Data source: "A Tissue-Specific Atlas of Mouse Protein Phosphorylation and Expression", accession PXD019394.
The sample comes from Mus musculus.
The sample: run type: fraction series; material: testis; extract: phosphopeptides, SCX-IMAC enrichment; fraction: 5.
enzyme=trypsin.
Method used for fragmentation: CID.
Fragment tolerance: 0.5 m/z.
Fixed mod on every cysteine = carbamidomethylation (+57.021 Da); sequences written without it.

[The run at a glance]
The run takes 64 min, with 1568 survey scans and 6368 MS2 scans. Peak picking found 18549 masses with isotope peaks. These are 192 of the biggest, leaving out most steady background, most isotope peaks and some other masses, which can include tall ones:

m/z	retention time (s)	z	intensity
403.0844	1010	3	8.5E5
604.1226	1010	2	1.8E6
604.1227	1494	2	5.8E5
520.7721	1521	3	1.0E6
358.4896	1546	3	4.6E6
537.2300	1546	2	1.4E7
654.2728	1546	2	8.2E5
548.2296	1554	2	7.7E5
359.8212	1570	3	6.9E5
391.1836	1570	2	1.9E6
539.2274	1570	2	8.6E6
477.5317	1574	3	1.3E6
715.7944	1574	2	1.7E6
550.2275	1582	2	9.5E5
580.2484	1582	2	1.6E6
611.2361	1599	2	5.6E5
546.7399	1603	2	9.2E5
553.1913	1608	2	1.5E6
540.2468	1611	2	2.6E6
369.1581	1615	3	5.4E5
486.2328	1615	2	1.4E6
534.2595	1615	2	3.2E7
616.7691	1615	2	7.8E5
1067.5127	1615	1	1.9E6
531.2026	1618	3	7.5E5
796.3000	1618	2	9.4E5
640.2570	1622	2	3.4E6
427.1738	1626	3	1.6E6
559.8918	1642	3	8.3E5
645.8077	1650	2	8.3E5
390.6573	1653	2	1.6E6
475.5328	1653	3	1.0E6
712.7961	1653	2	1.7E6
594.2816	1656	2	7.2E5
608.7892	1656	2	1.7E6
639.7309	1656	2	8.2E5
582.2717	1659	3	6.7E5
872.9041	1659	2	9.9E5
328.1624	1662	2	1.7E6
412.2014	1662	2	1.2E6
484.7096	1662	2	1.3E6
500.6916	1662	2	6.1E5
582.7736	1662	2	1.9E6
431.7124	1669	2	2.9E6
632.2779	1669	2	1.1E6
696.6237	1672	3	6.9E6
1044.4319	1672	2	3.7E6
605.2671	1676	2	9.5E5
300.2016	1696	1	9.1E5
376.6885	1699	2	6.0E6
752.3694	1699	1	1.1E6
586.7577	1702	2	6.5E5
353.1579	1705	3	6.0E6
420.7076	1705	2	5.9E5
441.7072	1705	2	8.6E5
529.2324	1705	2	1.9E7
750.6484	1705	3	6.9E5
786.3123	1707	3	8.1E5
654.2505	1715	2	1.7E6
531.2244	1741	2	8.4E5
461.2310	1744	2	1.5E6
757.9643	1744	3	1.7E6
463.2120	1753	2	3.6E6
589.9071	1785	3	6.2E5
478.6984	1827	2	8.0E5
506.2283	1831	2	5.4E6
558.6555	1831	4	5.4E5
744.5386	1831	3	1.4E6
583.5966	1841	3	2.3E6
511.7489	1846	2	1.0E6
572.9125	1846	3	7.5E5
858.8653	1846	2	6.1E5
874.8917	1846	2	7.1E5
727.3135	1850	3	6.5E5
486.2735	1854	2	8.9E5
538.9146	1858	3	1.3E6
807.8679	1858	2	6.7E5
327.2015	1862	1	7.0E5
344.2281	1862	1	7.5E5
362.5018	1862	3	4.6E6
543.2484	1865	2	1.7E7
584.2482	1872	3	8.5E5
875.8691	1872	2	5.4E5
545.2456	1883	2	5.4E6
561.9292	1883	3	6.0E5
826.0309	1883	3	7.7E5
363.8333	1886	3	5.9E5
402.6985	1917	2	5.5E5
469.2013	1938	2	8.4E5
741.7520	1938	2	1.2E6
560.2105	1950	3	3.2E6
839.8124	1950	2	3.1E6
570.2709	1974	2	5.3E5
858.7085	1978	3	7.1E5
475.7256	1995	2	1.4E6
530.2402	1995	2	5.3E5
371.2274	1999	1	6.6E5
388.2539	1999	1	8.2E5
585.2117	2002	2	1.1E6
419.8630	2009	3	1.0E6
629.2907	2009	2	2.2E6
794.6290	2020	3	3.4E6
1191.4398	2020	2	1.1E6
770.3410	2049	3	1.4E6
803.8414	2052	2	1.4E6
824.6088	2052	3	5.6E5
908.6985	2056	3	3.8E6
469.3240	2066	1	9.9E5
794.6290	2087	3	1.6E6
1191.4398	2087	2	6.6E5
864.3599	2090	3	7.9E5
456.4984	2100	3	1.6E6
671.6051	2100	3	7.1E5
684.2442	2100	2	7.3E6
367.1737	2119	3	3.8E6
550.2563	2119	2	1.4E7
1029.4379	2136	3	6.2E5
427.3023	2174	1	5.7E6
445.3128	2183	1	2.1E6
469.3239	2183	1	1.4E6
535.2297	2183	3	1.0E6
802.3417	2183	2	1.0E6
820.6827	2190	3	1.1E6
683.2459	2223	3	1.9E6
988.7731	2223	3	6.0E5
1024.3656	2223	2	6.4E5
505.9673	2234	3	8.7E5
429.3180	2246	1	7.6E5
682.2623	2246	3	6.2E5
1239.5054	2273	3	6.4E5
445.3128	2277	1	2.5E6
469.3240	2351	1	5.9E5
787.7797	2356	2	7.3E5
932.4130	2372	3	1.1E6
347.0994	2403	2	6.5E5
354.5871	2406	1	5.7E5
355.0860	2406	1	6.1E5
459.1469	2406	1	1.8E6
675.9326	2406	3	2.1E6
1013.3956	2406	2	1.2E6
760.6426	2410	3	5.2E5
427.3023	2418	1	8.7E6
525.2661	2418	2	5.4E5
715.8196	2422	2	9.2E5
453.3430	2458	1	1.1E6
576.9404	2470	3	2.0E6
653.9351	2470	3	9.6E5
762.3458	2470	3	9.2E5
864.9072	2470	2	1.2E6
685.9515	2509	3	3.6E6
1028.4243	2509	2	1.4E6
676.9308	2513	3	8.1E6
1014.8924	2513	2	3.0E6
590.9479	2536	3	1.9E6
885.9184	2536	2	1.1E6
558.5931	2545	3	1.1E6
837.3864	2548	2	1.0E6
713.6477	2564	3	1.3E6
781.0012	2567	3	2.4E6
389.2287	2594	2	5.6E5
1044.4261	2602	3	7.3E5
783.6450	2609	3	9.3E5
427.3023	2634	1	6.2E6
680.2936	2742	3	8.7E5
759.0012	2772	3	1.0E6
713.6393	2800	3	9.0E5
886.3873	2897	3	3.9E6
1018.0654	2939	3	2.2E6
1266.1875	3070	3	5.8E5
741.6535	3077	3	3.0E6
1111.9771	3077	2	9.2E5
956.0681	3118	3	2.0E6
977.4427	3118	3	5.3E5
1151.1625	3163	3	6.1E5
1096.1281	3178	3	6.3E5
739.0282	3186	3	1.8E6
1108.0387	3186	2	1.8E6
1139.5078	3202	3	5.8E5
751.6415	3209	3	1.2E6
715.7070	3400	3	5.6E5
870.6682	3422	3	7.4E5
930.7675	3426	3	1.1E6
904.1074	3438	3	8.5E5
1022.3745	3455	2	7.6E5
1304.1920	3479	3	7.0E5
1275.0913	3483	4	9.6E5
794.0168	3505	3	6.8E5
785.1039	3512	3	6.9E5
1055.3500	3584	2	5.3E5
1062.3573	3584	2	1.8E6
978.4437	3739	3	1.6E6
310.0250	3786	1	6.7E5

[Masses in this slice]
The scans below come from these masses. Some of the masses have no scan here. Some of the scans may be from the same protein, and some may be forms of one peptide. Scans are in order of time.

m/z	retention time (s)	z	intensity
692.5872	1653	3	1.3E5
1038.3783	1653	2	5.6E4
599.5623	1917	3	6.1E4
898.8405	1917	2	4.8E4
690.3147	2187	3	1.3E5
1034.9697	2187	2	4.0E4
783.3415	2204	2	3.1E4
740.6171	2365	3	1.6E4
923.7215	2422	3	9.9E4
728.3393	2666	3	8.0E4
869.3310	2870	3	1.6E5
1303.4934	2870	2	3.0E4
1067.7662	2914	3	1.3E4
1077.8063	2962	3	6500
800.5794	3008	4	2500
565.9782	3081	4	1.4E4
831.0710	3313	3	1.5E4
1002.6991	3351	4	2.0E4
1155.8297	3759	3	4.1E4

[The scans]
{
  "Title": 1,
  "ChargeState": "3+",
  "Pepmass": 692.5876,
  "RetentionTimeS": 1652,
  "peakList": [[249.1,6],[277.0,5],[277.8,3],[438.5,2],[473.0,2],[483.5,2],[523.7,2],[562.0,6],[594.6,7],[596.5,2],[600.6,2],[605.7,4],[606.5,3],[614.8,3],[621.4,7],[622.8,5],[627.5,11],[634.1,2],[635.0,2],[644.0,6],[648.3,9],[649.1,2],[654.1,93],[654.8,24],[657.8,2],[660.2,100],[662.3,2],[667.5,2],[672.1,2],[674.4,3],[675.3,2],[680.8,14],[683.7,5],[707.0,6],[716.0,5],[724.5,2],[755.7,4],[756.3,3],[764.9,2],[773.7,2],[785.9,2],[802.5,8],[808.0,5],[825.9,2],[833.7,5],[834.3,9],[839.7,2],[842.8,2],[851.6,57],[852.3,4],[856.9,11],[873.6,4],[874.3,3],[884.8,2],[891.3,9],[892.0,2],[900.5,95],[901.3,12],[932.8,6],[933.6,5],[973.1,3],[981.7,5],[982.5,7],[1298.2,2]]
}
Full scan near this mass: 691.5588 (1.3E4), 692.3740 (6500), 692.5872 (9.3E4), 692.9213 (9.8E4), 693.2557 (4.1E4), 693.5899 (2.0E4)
Interpreted peaks:
- y10 2+, 614.8
- y12 2+ +SD, 716.0
- y14 2+ +S[Phospho]D, 856.9
- y15 2+ +S, 900.5
- y16 2+ +Y, 981.7
- b2 +IY, 277.0
- y8-H3PO4 2+, 473.0
- y14-H3PO4 2+, 808.0
- y15-H2O 2+, 891.3
- y16-H3PO4 2+, 932.8
- b14-H2O 2+, 842.8
- a2, 249.1
- b14 2+ or y15-H3PO4 2+, 851.6
- precursor-H3PO4 3+, 660.2
Peptide call: IYSS[Phospho]DSDEGS[Phospho]EEDKAQR
Probability correct: 0.55
Other possibilities: IYSSDS[Phospho]DEGS[Phospho]EEDKAQR 0.35

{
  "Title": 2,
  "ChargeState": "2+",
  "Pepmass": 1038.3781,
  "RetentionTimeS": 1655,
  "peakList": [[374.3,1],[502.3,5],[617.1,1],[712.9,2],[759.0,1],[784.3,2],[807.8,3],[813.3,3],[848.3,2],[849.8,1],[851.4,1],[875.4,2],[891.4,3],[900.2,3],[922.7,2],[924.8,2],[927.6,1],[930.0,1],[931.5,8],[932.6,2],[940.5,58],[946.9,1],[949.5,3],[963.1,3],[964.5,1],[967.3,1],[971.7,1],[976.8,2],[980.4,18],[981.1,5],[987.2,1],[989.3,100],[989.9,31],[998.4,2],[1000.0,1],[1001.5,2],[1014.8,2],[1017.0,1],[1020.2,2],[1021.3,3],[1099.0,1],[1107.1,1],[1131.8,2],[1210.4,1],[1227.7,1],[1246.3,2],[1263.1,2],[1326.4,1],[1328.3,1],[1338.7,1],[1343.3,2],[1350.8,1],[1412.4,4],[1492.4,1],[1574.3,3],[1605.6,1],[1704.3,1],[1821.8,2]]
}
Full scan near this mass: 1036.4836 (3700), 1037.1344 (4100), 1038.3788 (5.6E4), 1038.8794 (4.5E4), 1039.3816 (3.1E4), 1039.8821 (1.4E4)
Interpreted peaks:
- y4, 502.3
- y11, 1343.3
- y13 2+ +DS[Phospho], 813.3
- y15 2+ +SS, 900.2
- b13, 1574.3
- y12-H3PO4, 1412.4
- y14-H3PO4 2+, 807.8
- y15-H2O 2+, 891.4
- precursor-H3PO4 2+, 989.3
Peptide call: IYSSDS[Phospho]DEGS[Phospho]EEDKAQR
Probability correct: 0.70
Other possibilities: IYSS[Phospho]DSDEGS[Phospho]EEDKAQR 0.25

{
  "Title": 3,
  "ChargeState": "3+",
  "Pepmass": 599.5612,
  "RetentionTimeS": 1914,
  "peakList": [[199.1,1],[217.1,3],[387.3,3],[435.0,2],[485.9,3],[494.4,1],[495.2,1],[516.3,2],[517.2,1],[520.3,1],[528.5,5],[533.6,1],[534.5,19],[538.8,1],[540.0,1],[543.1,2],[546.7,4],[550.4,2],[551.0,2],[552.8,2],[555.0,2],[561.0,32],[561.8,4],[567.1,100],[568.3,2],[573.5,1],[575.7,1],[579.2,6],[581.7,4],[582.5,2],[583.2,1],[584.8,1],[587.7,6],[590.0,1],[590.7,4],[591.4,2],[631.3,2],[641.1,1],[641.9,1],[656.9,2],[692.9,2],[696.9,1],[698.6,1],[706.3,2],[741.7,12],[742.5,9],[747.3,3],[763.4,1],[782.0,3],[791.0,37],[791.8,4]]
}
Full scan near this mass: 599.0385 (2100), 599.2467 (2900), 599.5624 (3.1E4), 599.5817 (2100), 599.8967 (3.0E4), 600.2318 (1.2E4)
Interpreted peaks:
- y3 +VLR, 387.3
- y12 2+, 747.3
- y13 2+ +S, 791.0
- b2 +SE, 217.1
- y13-H3PO4 2+, 741.7
- b10-H3PO4 2+, 534.5
- b12-H3PO4 2+, 656.9
- precursor-H3PO4 3+, 567.1
Peptide call: SESARGS[Phospho]DS[Phospho]EDEVLR
Probability correct: 0.85
Other possibilities: SES[Phospho]ARGS[Phospho]DSEDEVLR 0.05

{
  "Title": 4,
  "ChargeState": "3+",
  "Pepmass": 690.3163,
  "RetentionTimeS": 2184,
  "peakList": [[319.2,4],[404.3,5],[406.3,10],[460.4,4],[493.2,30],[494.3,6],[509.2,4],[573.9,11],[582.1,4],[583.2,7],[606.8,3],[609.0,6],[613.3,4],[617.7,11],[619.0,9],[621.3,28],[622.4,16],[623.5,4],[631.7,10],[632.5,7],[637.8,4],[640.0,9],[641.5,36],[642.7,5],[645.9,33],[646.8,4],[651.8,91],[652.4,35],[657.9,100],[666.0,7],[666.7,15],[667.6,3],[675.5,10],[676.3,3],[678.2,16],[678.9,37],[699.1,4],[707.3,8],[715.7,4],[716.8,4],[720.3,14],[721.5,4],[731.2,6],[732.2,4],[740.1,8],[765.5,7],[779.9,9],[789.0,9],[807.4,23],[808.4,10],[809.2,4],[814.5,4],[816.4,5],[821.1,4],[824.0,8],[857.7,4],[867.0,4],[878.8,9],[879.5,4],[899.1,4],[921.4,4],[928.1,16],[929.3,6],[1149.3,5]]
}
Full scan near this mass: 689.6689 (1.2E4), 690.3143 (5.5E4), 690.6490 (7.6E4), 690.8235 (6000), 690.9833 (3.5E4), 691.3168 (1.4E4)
Interpreted peaks:
- y3 +GSR, 319.2
- y4 +S, 406.3
- y5 +S, 493.2
- y6 +Q, 621.3
- y7 +V, 720.3
- y8 +S, 807.4
- y8 2+, 404.3
- y14 2+, 765.5
- y17 2+ +GS[Phospho]T, 928.1
- y17 3+, 619.0
- b11 2+, 631.7
- b12 2+ +S, 675.5
- b14 2+ +VQ, 789.0
- y17-H3PO4 2+, 878.8
- b14-H3PO4 2+, 740.1
- b14-H2O 2+, 779.9
- b18-H3PO4 2+, 899.1
- precursor-H3PO4 3+, 657.9
- y5 M+1, 494.3
- y8 M+1, 808.4
Peptide call: LTGS[Phospho]TSS[Phospho]LNKLSVQSSGSR
Probability correct: 0.40
Other possibilities: LTGS[Phospho]TS[Phospho]SLNKLSVQSSGSR 0.25; LTGST[Phospho]SS[Phospho]LNKLSVQSSGSR 0.10; LTGST[Phospho]S[Phospho]SLNKLSVQSSGSR 0.05

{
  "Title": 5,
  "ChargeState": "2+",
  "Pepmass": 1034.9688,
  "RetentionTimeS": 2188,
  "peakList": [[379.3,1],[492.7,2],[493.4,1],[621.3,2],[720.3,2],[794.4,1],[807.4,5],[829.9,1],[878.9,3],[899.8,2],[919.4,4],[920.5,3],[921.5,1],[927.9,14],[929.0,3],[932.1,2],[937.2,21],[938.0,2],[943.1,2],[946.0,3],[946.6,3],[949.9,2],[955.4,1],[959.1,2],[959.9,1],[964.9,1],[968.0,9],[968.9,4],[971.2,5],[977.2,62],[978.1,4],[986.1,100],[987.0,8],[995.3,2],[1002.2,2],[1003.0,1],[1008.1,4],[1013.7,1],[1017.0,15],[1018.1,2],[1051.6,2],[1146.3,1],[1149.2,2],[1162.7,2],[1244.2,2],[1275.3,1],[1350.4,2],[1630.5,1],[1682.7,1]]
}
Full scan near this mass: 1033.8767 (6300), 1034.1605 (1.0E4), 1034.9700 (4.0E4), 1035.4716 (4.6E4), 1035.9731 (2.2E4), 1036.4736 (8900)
Interpreted peaks:
- y6, 621.3
- y7 +V, 720.3
- y8 +S, 807.4
- y16 2+, 899.8
- y17 2+ +G, 927.9
- y17-H3PO4 2+, 878.9
- b10-H3PO4, 1051.6
- precursor-H3PO4 2+, 986.1
Peptide call: LTGS[Phospho]TSS[Phospho]LNKLSVQSSGSR
Probability correct: 0.30
Other possibilities: LTGS[Phospho]TS[Phospho]SLNKLSVQSSGSR 0.20; LTGSTS[Phospho]S[Phospho]LNKLSVQSSGSR 0.15; LTGS[Phospho]T[Phospho]SSLNKLSVQSSGSR 0.15

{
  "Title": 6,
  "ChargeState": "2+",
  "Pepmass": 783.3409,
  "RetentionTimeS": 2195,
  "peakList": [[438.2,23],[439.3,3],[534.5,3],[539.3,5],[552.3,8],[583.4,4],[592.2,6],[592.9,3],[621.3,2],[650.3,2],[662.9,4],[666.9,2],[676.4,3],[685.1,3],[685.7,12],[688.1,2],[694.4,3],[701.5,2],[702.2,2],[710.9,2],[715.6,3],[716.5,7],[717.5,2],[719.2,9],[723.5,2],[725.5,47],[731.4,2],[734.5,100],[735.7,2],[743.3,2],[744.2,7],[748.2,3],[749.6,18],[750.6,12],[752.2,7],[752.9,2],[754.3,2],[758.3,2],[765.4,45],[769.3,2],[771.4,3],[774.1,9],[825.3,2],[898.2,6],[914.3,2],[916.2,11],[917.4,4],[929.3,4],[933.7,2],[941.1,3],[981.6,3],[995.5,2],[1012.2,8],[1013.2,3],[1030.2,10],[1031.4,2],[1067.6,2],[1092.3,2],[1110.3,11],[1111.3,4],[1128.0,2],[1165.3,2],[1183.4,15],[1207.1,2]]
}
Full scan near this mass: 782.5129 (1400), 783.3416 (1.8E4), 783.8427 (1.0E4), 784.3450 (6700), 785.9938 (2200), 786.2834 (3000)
Interpreted peaks:
- y4, 438.2
- y5 +T, 539.3
- y7 +PL, 749.6
- y8 +S[Phospho], 916.2
- y11 +PGL, 1183.4
- y7-H2O, 731.4
- b7-H3PO4, 552.3
- b8-H3PO4, 719.2
- b10-H3PO4, 929.3
- b11-H3PO4, 1030.2
- b11-H2O, 1110.3
- precursor-H3PO4 2+, 734.5
- precursor-H2O 2+, 774.1
- y8 M+1, 917.4
- b11-H3PO4 M+1, 1031.4
- b11-H2O M+1, 1111.3
Peptide call: GSAS[Phospho]PGLS[Phospho]PLTPGHK
Probability correct: 0.60
Other possibilities: GS[Phospho]ASPGLS[Phospho]PLTPGHK 0.40

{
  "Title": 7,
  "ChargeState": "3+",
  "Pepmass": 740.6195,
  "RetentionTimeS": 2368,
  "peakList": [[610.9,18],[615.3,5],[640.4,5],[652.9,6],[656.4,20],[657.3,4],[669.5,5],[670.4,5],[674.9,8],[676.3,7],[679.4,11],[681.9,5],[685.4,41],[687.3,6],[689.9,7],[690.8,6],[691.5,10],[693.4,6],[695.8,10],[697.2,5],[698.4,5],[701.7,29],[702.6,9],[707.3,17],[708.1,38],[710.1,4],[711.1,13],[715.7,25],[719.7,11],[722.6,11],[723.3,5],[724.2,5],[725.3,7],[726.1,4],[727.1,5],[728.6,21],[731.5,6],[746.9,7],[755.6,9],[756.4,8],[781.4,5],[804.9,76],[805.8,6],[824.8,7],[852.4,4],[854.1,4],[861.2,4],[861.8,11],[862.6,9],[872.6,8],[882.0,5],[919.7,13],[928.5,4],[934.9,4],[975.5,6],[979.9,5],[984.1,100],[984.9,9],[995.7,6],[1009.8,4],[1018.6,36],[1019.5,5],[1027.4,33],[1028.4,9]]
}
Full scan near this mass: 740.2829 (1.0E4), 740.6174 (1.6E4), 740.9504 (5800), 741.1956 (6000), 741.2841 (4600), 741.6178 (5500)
Interpreted peaks:
- y7, 781.4
- b11 2+, 610.9
- b13 2+ +MS, 719.7
- b15 2+ +AV, 804.9
- b16 2+ +N, 861.8
- b17 2+ +D, 919.7
- b18 2+ +E, 984.1
- b18 3+, 656.4
- b19 2+ +S, 1027.4
- b19 3+, 685.4
- b7-H3PO4, 725.3
- b18-H3PO4 2+, 934.9
- b19-H2O 2+, 1018.6
- precursor-H3PO4 3+, 708.1
Peptide call: GS[Phospho]SRSST[Phospho]PKGDMSAVNDESF as its M+1 isotope
Probability correct: 0.10
Other possibilities: GSS[Phospho]RSST[Phospho]PKGDMSAVNDESF as its M+1 isotope 0.10; GSSRSS[Phospho]T[Phospho]PKGDMSAVNDESF as its M+1 isotope 0.10; GSSRS[Phospho]ST[Phospho]PKGDMSAVNDESF as its M+1 isotope 0.10

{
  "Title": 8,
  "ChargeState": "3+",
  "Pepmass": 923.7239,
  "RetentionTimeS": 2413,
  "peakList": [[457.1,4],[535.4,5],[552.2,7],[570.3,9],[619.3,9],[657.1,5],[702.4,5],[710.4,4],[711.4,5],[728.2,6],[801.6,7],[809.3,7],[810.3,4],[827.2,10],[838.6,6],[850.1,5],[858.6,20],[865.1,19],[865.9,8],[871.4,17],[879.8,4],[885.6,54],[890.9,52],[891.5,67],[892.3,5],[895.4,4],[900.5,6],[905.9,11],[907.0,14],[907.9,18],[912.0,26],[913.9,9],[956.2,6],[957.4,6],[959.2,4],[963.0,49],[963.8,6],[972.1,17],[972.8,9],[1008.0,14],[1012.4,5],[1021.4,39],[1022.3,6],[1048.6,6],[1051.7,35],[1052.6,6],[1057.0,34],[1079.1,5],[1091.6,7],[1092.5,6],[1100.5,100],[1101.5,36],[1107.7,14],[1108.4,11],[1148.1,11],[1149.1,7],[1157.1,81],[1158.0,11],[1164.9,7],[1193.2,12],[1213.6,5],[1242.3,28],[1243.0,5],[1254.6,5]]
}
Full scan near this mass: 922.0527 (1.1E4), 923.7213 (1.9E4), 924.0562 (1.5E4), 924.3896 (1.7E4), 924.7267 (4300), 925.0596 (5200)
Interpreted peaks:
- y5, 619.3
- y12 2+, 702.4
- y16 2+, 972.1
- y17 2+ +V, 1021.4
- y18 2+ +A, 1057.0
- y19 2+ +S, 1100.5
- y20 2+ +I, 1157.1
- y21 2+ +L, 1213.6
- y22 2+ +G, 1242.3
- y23 3+ +Q, 871.4
- b5, 457.1
- b17 2+, 912.0
- b23 2+, 1254.6
- y15-H3PO4 2+, 858.6
- y18-H3PO4 2+, 1008.0
- y19-H3PO4 2+, 1051.7
- y20-H2O 2+, 1148.1
- y22-H3PO4 2+, 1193.2
- b8-H2O, 710.4
- b8-NH3, 711.4
- b6 or b12-H3PO4 2+, 570.3
- b19-H3PO4 2+ or y16-H2O 2+, 963.0
- precursor-H3PO4 3+, 891.5
Peptide call: ASQGLISAVENS[Phospho]ESDSS[Phospho]EAKEEVSR
Probability correct: 0.25
Other possibilities: ASQGLISAVENS[Phospho]ESDS[Phospho]SEAKEEVSR 0.25; ASQGLISAVENS[Phospho]ES[Phospho]DSSEAKEEVSR 0.25; ASQGLISAVENSESDS[Phospho]S[Phospho]EAKEEVSR 0.05

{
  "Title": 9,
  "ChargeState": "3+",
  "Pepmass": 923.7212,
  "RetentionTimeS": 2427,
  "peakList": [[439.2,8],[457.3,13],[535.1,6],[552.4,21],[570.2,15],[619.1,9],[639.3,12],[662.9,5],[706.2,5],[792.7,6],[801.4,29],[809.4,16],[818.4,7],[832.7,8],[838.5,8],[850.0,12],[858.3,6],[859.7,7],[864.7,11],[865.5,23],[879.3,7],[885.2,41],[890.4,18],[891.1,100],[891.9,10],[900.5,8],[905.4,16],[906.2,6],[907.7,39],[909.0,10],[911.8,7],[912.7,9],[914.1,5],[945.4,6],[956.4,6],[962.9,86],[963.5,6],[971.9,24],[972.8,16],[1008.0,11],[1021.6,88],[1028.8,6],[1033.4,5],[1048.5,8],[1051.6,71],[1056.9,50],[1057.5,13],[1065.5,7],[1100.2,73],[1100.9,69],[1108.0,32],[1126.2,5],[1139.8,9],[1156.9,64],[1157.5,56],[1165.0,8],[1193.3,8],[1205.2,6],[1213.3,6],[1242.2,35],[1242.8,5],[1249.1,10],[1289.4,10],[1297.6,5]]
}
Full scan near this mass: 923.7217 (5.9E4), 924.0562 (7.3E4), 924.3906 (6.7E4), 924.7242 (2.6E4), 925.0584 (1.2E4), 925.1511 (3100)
Interpreted peaks:
- y7, 818.4
- y15 2+, 907.7
- y16 2+ +E, 971.9
- y17 2+ +V, 1021.6
- y18 2+ +A, 1056.9
- y19 2+ +S, 1100.2
- y20 2+ +I, 1156.9
- y22 2+ +GL, 1242.2
- b5, 457.3
- b10, 956.4
- b17 2+, 911.8
- y15-H3PO4 2+, 858.3
- y18-H3PO4 2+, 1008.0
- y19-H3PO4 2+, 1051.6
- y20-H3PO4 2+, 1108.0
- y22-H3PO4 2+, 1193.3
- b5-H2O, 439.2
- b6-H2O, 552.4
- b7-H2O, 639.3
- b24-H3PO4 2+, 1249.1
- b6 or b12-H3PO4 2+, 570.2
- y7-NH3 or y14-H3PO4 2+, 801.4
- b9-H2O or y21 3+, 809.4
- b19-H3PO4 2+ or y16-H2O 2+, 962.9
- b24-H2O 2+ or b24-NH3 2+, 1289.4
- precursor-H3PO4 3+, 891.1
Peptide call: ASQGLISAVENS[Phospho]ES[Phospho]DSSEAKEEVSR
Probability correct: 0.20
Other possibilities: ASQGLISAVENS[Phospho]ESDS[Phospho]SEAKEEVSR 0.15; ASQGLISAVENSES[Phospho]DS[Phospho]SEAKEEVSR 0.15; ASQGLISAVENSESDS[Phospho]S[Phospho]EAKEEVSR 0.15

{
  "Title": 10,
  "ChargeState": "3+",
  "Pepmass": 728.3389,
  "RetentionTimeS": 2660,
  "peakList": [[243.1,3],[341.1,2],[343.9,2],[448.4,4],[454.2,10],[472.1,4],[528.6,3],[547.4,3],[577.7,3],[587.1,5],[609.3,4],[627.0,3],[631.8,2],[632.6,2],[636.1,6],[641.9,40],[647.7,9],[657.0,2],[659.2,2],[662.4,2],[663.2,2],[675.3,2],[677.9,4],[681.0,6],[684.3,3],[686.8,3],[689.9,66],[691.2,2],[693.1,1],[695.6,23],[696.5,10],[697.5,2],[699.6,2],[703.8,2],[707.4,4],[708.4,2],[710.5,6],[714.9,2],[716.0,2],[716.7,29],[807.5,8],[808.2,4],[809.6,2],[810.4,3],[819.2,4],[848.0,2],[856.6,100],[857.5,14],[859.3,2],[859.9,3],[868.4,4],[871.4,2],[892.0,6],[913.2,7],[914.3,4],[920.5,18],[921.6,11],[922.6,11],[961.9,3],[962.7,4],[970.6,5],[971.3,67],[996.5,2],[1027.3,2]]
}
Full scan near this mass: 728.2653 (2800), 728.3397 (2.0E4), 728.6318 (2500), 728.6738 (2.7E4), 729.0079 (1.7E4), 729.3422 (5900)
Interpreted peaks:
- y3 +SWR, 448.4
- y4 +V, 547.4
- y14 2+, 856.6
- y15 2+ +A, 892.0
- y16 2+ +G, 920.5
- y17 2+ +T, 971.3
- y17 3+, 647.7
- b2 +LE, 243.1
- b5 +TGA, 472.1
- b12 2+, 636.1
- b16 2+, 868.4
- y12-H3PO4 2+, 681.0
- y14-H3PO4 2+, 807.5
- y16-H3PO4 2+, 871.4
- y17-H2O 3+, 641.9
- b5-H2O, 454.2
- b7-H2O, 707.4
- b12-H3PO4 2+, 587.1
- precursor-H3PO4 3+, 695.6
- b7-H2O M+1, 708.4
Peptide call: LETGAPRPPAT[Phospho]VT[Phospho]NAVSWR
Probability correct: 0.75
Other possibilities: LETGAPRPPAT[Phospho]VTNAVS[Phospho]WR 0.20

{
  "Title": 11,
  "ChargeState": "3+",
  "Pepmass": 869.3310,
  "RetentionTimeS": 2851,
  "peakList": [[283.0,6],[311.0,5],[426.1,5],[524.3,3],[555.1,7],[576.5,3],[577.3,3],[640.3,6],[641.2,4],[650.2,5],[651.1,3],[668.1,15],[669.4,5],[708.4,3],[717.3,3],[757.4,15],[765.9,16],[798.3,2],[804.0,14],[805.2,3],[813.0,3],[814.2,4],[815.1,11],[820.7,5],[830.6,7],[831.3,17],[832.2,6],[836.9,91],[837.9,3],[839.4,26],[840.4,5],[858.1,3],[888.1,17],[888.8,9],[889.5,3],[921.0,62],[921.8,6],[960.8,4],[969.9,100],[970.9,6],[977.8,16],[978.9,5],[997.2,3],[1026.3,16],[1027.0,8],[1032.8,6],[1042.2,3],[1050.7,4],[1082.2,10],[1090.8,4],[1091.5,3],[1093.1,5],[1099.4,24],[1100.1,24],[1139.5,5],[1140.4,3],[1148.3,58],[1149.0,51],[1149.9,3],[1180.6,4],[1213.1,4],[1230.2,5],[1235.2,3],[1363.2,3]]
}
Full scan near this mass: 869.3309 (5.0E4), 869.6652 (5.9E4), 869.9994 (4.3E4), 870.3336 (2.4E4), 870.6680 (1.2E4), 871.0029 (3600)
Interpreted peaks:
- y12 2+, 757.4
- y13 2+ +D, 815.1
- y14 2+ +F, 888.1
- y15 2+ +Y, 969.9
- y16 2+ +I, 1026.3
- y17 2+ +E, 1090.8
- y18 2+ +D, 1148.3
- b2 +FY, 311.0
- b3 +D, 426.1
- b4 +E, 555.1
- b5 +I, 668.1
- b6 +Y, 831.3
- y12-H3PO4 2+, 708.4
- y14-H3PO4 2+, 839.4
- y15-H3PO4 2+, 921.0
- y16-H3PO4 2+, 977.8
- y18-H3PO4 2+, 1099.4
- b5-H2O, 650.2
- a2, 283.0
- y13-H3PO4 2+ or y18 3+, 765.9
- y17-H2O 2+ or y17-NH3 2+, 1082.2
- precursor-H3PO4 3+, 836.9
- b6 M+1, 832.2
Peptide call: FYDEIYFDS[Phospho]DS[Phospho]EDEDKTVTK
Probability correct: 0.60
Other possibilities: FYDEIYFDS[Phospho]DSEDEDKTVT[Phospho]K 0.15; FYDEIYFDS[Phospho]DSEDEDKT[Phospho]VTK 0.10; FYDEIYFDSDS[Phospho]EDEDKTVT[Phospho]K 0.05

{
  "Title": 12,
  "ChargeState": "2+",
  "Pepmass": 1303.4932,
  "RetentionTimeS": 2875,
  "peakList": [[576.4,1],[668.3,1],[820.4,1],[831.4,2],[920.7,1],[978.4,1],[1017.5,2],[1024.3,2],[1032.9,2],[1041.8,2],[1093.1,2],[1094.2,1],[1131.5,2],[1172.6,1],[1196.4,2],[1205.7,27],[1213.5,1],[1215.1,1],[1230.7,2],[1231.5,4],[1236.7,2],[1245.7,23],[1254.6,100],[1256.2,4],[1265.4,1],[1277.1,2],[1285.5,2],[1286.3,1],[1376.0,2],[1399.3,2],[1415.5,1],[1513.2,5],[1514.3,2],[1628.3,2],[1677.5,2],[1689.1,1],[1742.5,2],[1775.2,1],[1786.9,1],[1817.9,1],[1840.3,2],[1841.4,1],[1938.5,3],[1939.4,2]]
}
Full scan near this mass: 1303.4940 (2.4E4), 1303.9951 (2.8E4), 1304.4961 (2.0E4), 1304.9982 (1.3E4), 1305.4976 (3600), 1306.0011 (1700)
Interpreted peaks:
- y10, 1231.5
- y12 +S[Phospho]D, 1513.2
- y15 +YFD, 1938.5
- b8, 1093.1
- y12-H3PO4, 1415.5
- y14-H3PO4, 1677.5
- y15-H3PO4, 1840.3
- b10-H3PO4, 1277.1
- precursor-H3PO4 2+, 1254.6
- b8 M+1, 1094.2
- y15-H3PO4 M+1, 1841.4
- y15 M+1, 1939.4
Peptide call: FYDEIYFDS[Phospho]DS[Phospho]EDEDKTVTK
Probability correct: 0.95
Other possibilities: nothing close

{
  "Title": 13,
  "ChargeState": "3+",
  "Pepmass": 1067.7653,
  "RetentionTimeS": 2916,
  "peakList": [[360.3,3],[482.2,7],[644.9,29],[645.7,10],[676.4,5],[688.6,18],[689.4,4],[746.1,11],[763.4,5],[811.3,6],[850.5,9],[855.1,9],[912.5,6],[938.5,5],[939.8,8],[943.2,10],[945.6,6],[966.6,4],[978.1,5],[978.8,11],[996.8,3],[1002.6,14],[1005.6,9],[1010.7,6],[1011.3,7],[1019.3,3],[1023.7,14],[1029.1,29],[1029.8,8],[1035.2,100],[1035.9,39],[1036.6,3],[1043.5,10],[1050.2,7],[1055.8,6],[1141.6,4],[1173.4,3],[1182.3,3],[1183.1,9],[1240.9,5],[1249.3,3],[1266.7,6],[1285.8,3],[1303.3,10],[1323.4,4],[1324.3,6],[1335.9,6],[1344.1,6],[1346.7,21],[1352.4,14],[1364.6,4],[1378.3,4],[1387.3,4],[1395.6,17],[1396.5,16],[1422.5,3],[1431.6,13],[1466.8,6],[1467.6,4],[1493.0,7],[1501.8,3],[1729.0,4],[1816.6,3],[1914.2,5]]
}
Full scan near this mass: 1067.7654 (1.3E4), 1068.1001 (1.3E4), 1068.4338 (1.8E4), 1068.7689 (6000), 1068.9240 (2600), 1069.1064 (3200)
Interpreted peaks:
- y3 +GKR, 360.3
- y7, 676.4
- y8 +S, 763.4
- y9 +S, 850.5
- y13 2+, 644.9
- y14 2+ +S, 688.6
- y15 2+ +D, 746.1
- y16 2+ +M, 811.3
- y17 2+ +S, 855.1
- y18 2+ +D, 912.5
- y22 2+, 1182.3
- y24 2+ +S[Phospho]D, 1323.4
- y25 2+ +G, 1352.4
- y28 2+ +AAS, 1466.8
- y29 3+ +V, 1011.3
- b12, 1249.3
- y25-H3PO4 2+, 1303.3
- y26-H3PO4 2+, 1346.7
- y26 2+ or b14-H3PO4, 1395.6
- precursor-H3PO4 3+, 1035.2
Peptide call: GLVAASGS[Phospho]DS[Phospho]EDEDSMDSPLDLSSSAASGKR
Probability correct: 0.85
Other possibilities: GLVAAS[Phospho]GSDS[Phospho]EDEDSMDSPLDLSSSAASGKR 0.10

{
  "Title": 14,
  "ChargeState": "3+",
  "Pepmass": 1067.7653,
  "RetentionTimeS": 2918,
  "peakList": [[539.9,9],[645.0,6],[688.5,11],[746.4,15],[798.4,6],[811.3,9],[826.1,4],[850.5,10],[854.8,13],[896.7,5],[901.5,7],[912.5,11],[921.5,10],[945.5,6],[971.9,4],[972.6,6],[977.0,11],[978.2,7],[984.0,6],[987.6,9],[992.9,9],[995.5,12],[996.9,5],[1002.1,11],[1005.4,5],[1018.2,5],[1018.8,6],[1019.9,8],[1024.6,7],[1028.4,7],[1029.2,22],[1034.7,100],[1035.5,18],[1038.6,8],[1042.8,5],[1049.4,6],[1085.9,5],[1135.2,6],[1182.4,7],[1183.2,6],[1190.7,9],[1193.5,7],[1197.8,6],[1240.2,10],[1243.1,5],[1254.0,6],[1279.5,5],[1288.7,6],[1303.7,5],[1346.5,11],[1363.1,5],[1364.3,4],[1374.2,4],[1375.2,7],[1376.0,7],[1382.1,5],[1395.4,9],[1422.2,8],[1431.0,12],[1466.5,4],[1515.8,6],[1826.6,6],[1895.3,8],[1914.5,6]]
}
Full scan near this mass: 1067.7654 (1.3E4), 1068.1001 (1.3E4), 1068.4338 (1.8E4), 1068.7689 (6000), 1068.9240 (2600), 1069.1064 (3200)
Interpreted peaks:
- y9, 850.5
- y11 2+ +DL, 539.9
- y13 +PL, 1288.7
- y13 2+, 645.0
- y14 2+ +S, 688.5
- y16 2+ +MD, 811.3
- y17 2+ +S, 854.8
- y18 2+ +D, 912.5
- y19 2+ +E, 977.0
- y20 2+ +D, 1034.7
- y22 2+ +S[Phospho]E, 1182.4
- y23 2+ +D, 1240.2
- y27 2+, 1431.0
- y28 2+ +A, 1466.5
- b10, 1005.4
- b17, 1826.6
- y26-H3PO4 2+, 1346.5
- y27-H3PO4 2+, 1382.1
- b19-H2O 2+, 996.9
- y8-NH3 or y15 2+, 746.4
- b14-H3PO4 or y26 2+, 1395.4
Peptide call: GLVAAS[Phospho]GSDS[Phospho]EDEDSMDSPLDLSSSAASGKR
Probability correct: 0.50
Other possibilities: GLVAASGS[Phospho]DS[Phospho]EDEDSMDSPLDLSSSAASGKR 0.30; GLVAAS[Phospho]GS[Phospho]DSEDEDSMDSPLDLSSSAASGKR 0.15

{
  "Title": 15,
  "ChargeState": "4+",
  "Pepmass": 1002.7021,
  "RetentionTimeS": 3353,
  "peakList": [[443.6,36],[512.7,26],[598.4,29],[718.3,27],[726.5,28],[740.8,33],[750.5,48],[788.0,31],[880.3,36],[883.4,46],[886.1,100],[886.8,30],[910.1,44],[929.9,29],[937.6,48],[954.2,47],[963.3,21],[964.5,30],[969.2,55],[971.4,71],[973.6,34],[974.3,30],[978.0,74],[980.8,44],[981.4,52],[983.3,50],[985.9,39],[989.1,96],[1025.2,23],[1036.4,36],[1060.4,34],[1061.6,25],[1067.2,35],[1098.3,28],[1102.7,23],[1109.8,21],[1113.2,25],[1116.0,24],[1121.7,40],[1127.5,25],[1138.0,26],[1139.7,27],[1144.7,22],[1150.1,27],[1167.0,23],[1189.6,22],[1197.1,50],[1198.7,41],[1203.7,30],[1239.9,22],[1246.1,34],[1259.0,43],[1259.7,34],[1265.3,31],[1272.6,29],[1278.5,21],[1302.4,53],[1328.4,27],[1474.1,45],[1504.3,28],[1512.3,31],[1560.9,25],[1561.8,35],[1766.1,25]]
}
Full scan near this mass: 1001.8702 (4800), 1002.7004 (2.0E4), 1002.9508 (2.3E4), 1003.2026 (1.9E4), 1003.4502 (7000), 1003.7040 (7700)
Interpreted peaks:
- y6, 718.3
- y8 +PA, 886.1
- y8 2+, 443.6
- y10 +SS, 1060.4
- y23 2+, 1197.1
- y37 3+, 1302.4
- b8, 910.1
- b20 2+, 1121.7
- b28 2+, 1474.1
- b9-H2O, 963.3
- b21-H3PO4 2+, 1116.0
- b22-H3PO4 2+, 1144.7
- b25-H2O 2+, 1328.4
- b30-H3PO4 2+, 1512.3
- y18 2+ or b9-H3PO4, 883.4
- b30 2+ or b31-H3PO4 2+, 1560.9
- precursor-H3PO4 4+, 978.0
- y10 M+1, 1061.6
Peptide call: TIS[Phospho]AQDTLAYATALLNEKEQSGSSNGSESSPANENGER as its M+1 isotope
Probability correct: 0.55
Other possibilities: TISAQDT[Phospho]LAYATALLNEKEQSGSSNGSESSPANENGER as its M+1 isotope 0.20; T[Phospho]ISAQDTLAYATALLNEKEQSGSSNGSESSPANENGER as its M+1 isotope 0.10

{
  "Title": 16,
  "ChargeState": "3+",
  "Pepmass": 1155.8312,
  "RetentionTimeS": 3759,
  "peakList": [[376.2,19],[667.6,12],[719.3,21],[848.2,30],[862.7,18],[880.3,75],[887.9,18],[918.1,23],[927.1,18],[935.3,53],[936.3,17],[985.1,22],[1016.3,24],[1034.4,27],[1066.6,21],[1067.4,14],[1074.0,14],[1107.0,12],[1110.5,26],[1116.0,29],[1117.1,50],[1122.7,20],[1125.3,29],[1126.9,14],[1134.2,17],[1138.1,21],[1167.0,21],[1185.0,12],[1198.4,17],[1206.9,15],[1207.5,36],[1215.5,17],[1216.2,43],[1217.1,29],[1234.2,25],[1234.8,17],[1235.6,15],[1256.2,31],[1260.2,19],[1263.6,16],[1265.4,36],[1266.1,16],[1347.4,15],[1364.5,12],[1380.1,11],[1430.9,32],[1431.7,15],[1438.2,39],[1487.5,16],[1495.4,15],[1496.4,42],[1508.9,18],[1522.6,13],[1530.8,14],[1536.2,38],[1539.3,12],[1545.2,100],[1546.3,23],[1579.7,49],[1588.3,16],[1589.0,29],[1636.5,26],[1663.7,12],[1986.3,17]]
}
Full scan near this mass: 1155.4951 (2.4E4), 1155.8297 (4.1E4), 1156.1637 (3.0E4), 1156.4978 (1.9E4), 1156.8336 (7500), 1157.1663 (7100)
Interpreted peaks:
- y3 +SNR, 376.2
- y6 +EDV, 719.3
- y7 +E, 848.2
- y8 +S, 935.3
- y9 +V, 1034.4
- y12 +LSL, 1347.4
- y26 2+, 1508.9
- b11 2+, 667.6
- b19 2+, 1116.0
- b21 2+ +SL, 1216.2
- b22 2+ +V, 1265.4
- b25 2+ +SEE, 1438.2
- b26 2+ +D, 1495.4
- b27 2+ +V, 1545.2
- b28 2+ +S, 1589.0
- y9-H2O, 1016.3
- b19-H2O 2+, 1107.0
- b20-H3PO4 2+, 1110.5
- b21-H3PO4 2+, 1167.0
- b23-H3PO4 2+, 1260.2
- b24-H2O 2+, 1364.5
- b27-H3PO4 2+, 1496.4
- b27-H2O 2+, 1536.2
- b28-H2O 2+, 1579.7
- y21 2+ or b21-H2O 2+, 1206.9
- precursor-H3PO4 3+, 1122.7
- y8 M+1, 936.3
Peptide call: KTAFEFDVNS[Phospho]DSS[Phospho]ETADLLSLVSEEDVSNR as its M+1 isotope
Probability correct: 0.20
Other possibilities: KTAFEFDVNS[Phospho]DS[Phospho]SETADLLSLVSEEDVSNR as its M+1 isotope 0.20; KTAFEFDVNSDS[Phospho]S[Phospho]ETADLLSLVSEEDVSNR as its M+1 isotope 0.15; KTAFEFDVNS[Phospho]DSSET[Phospho]ADLLSLVSEEDVSNR as its M+1 isotope 0.10

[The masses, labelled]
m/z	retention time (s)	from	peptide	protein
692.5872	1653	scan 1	IYSS[Phospho]DSDEGS[Phospho]EEDKAQR (site uncertain)	Leo1
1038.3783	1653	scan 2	IYSSDS[Phospho]DEGS[Phospho]EEDKAQR (site uncertain)	Leo1
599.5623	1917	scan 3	SESARGS[Phospho]DS[Phospho]EDEVLR (site uncertain)	Leo1
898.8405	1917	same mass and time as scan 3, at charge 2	SESARGS[Phospho]DS[Phospho]EDEVLR (site uncertain)	Leo1
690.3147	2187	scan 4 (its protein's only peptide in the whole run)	LTGS[Phospho]TSS[Phospho]LNKLSVQSSGSR (only a guess)	Exoc1, if the peptide is right (rests on one peptide)
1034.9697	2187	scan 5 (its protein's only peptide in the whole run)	LTGS[Phospho]TSS[Phospho]LNKLSVQSSGSR (only a guess)	Exoc1, if the peptide is right (rests on one peptide)
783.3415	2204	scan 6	GSAS[Phospho]PGLS[Phospho]PLTPGHK (site uncertain)	Rif1
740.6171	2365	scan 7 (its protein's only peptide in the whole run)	GS[Phospho]SRSST[Phospho]PKGDMSAVNDESF as its M+1 isotope (only a guess)	Rybp, if the peptide is right (rests on one peptide)
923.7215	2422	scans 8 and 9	ASQGLISAVENS[Phospho]ESDSS[Phospho]EAKEEVSR (site uncertain)	Rif1
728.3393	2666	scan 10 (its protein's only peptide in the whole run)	LETGAPRPPAT[Phospho]VT[Phospho]NAVSWR (site uncertain)	Ap1m1 (rests on one peptide)
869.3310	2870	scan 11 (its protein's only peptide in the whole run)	FYDEIYFDS[Phospho]DS[Phospho]EDEDKTVTK (site uncertain)	Eapp (rests on one peptide)
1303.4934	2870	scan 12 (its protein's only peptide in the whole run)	FYDEIYFDS[Phospho]DS[Phospho]EDEDKTVTK	Eapp (rests on one peptide)
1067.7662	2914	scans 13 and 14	GLVAASGS[Phospho]DS[Phospho]EDEDSMDSPLDLSSSAASGKR (site uncertain)	Tgif1
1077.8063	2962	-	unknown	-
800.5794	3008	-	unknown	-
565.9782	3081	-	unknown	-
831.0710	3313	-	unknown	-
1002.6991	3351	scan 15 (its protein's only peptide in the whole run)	TIS[Phospho]AQDTLAYATALLNEKEQSGSSNGSESSPANENGER as its M+1 isotope (site uncertain)	Usp24 (rests on one peptide)
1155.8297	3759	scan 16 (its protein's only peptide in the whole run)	KTAFEFDVNS[Phospho]DSS[Phospho]ETADLLSLVSEEDVSNR as its M+1 isotope (only a guess)	Sycp1, if the peptide is right (rests on one peptide)

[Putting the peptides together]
- Scans 1, 2 and 3: 2 peptides of RNA polymerase-associated protein LEO1 (Leo1, Q5XJE5). These scans cover residues 272-286 and 606-622 of its 667 residues.
- Scans 6 and 8: 2 peptides of Telomere-associated protein RIF1 (Rif1, Q6PR54). These scans cover residues 384-398 and 1527-1551 of its 2419 residues. Scan 9 may belong here too.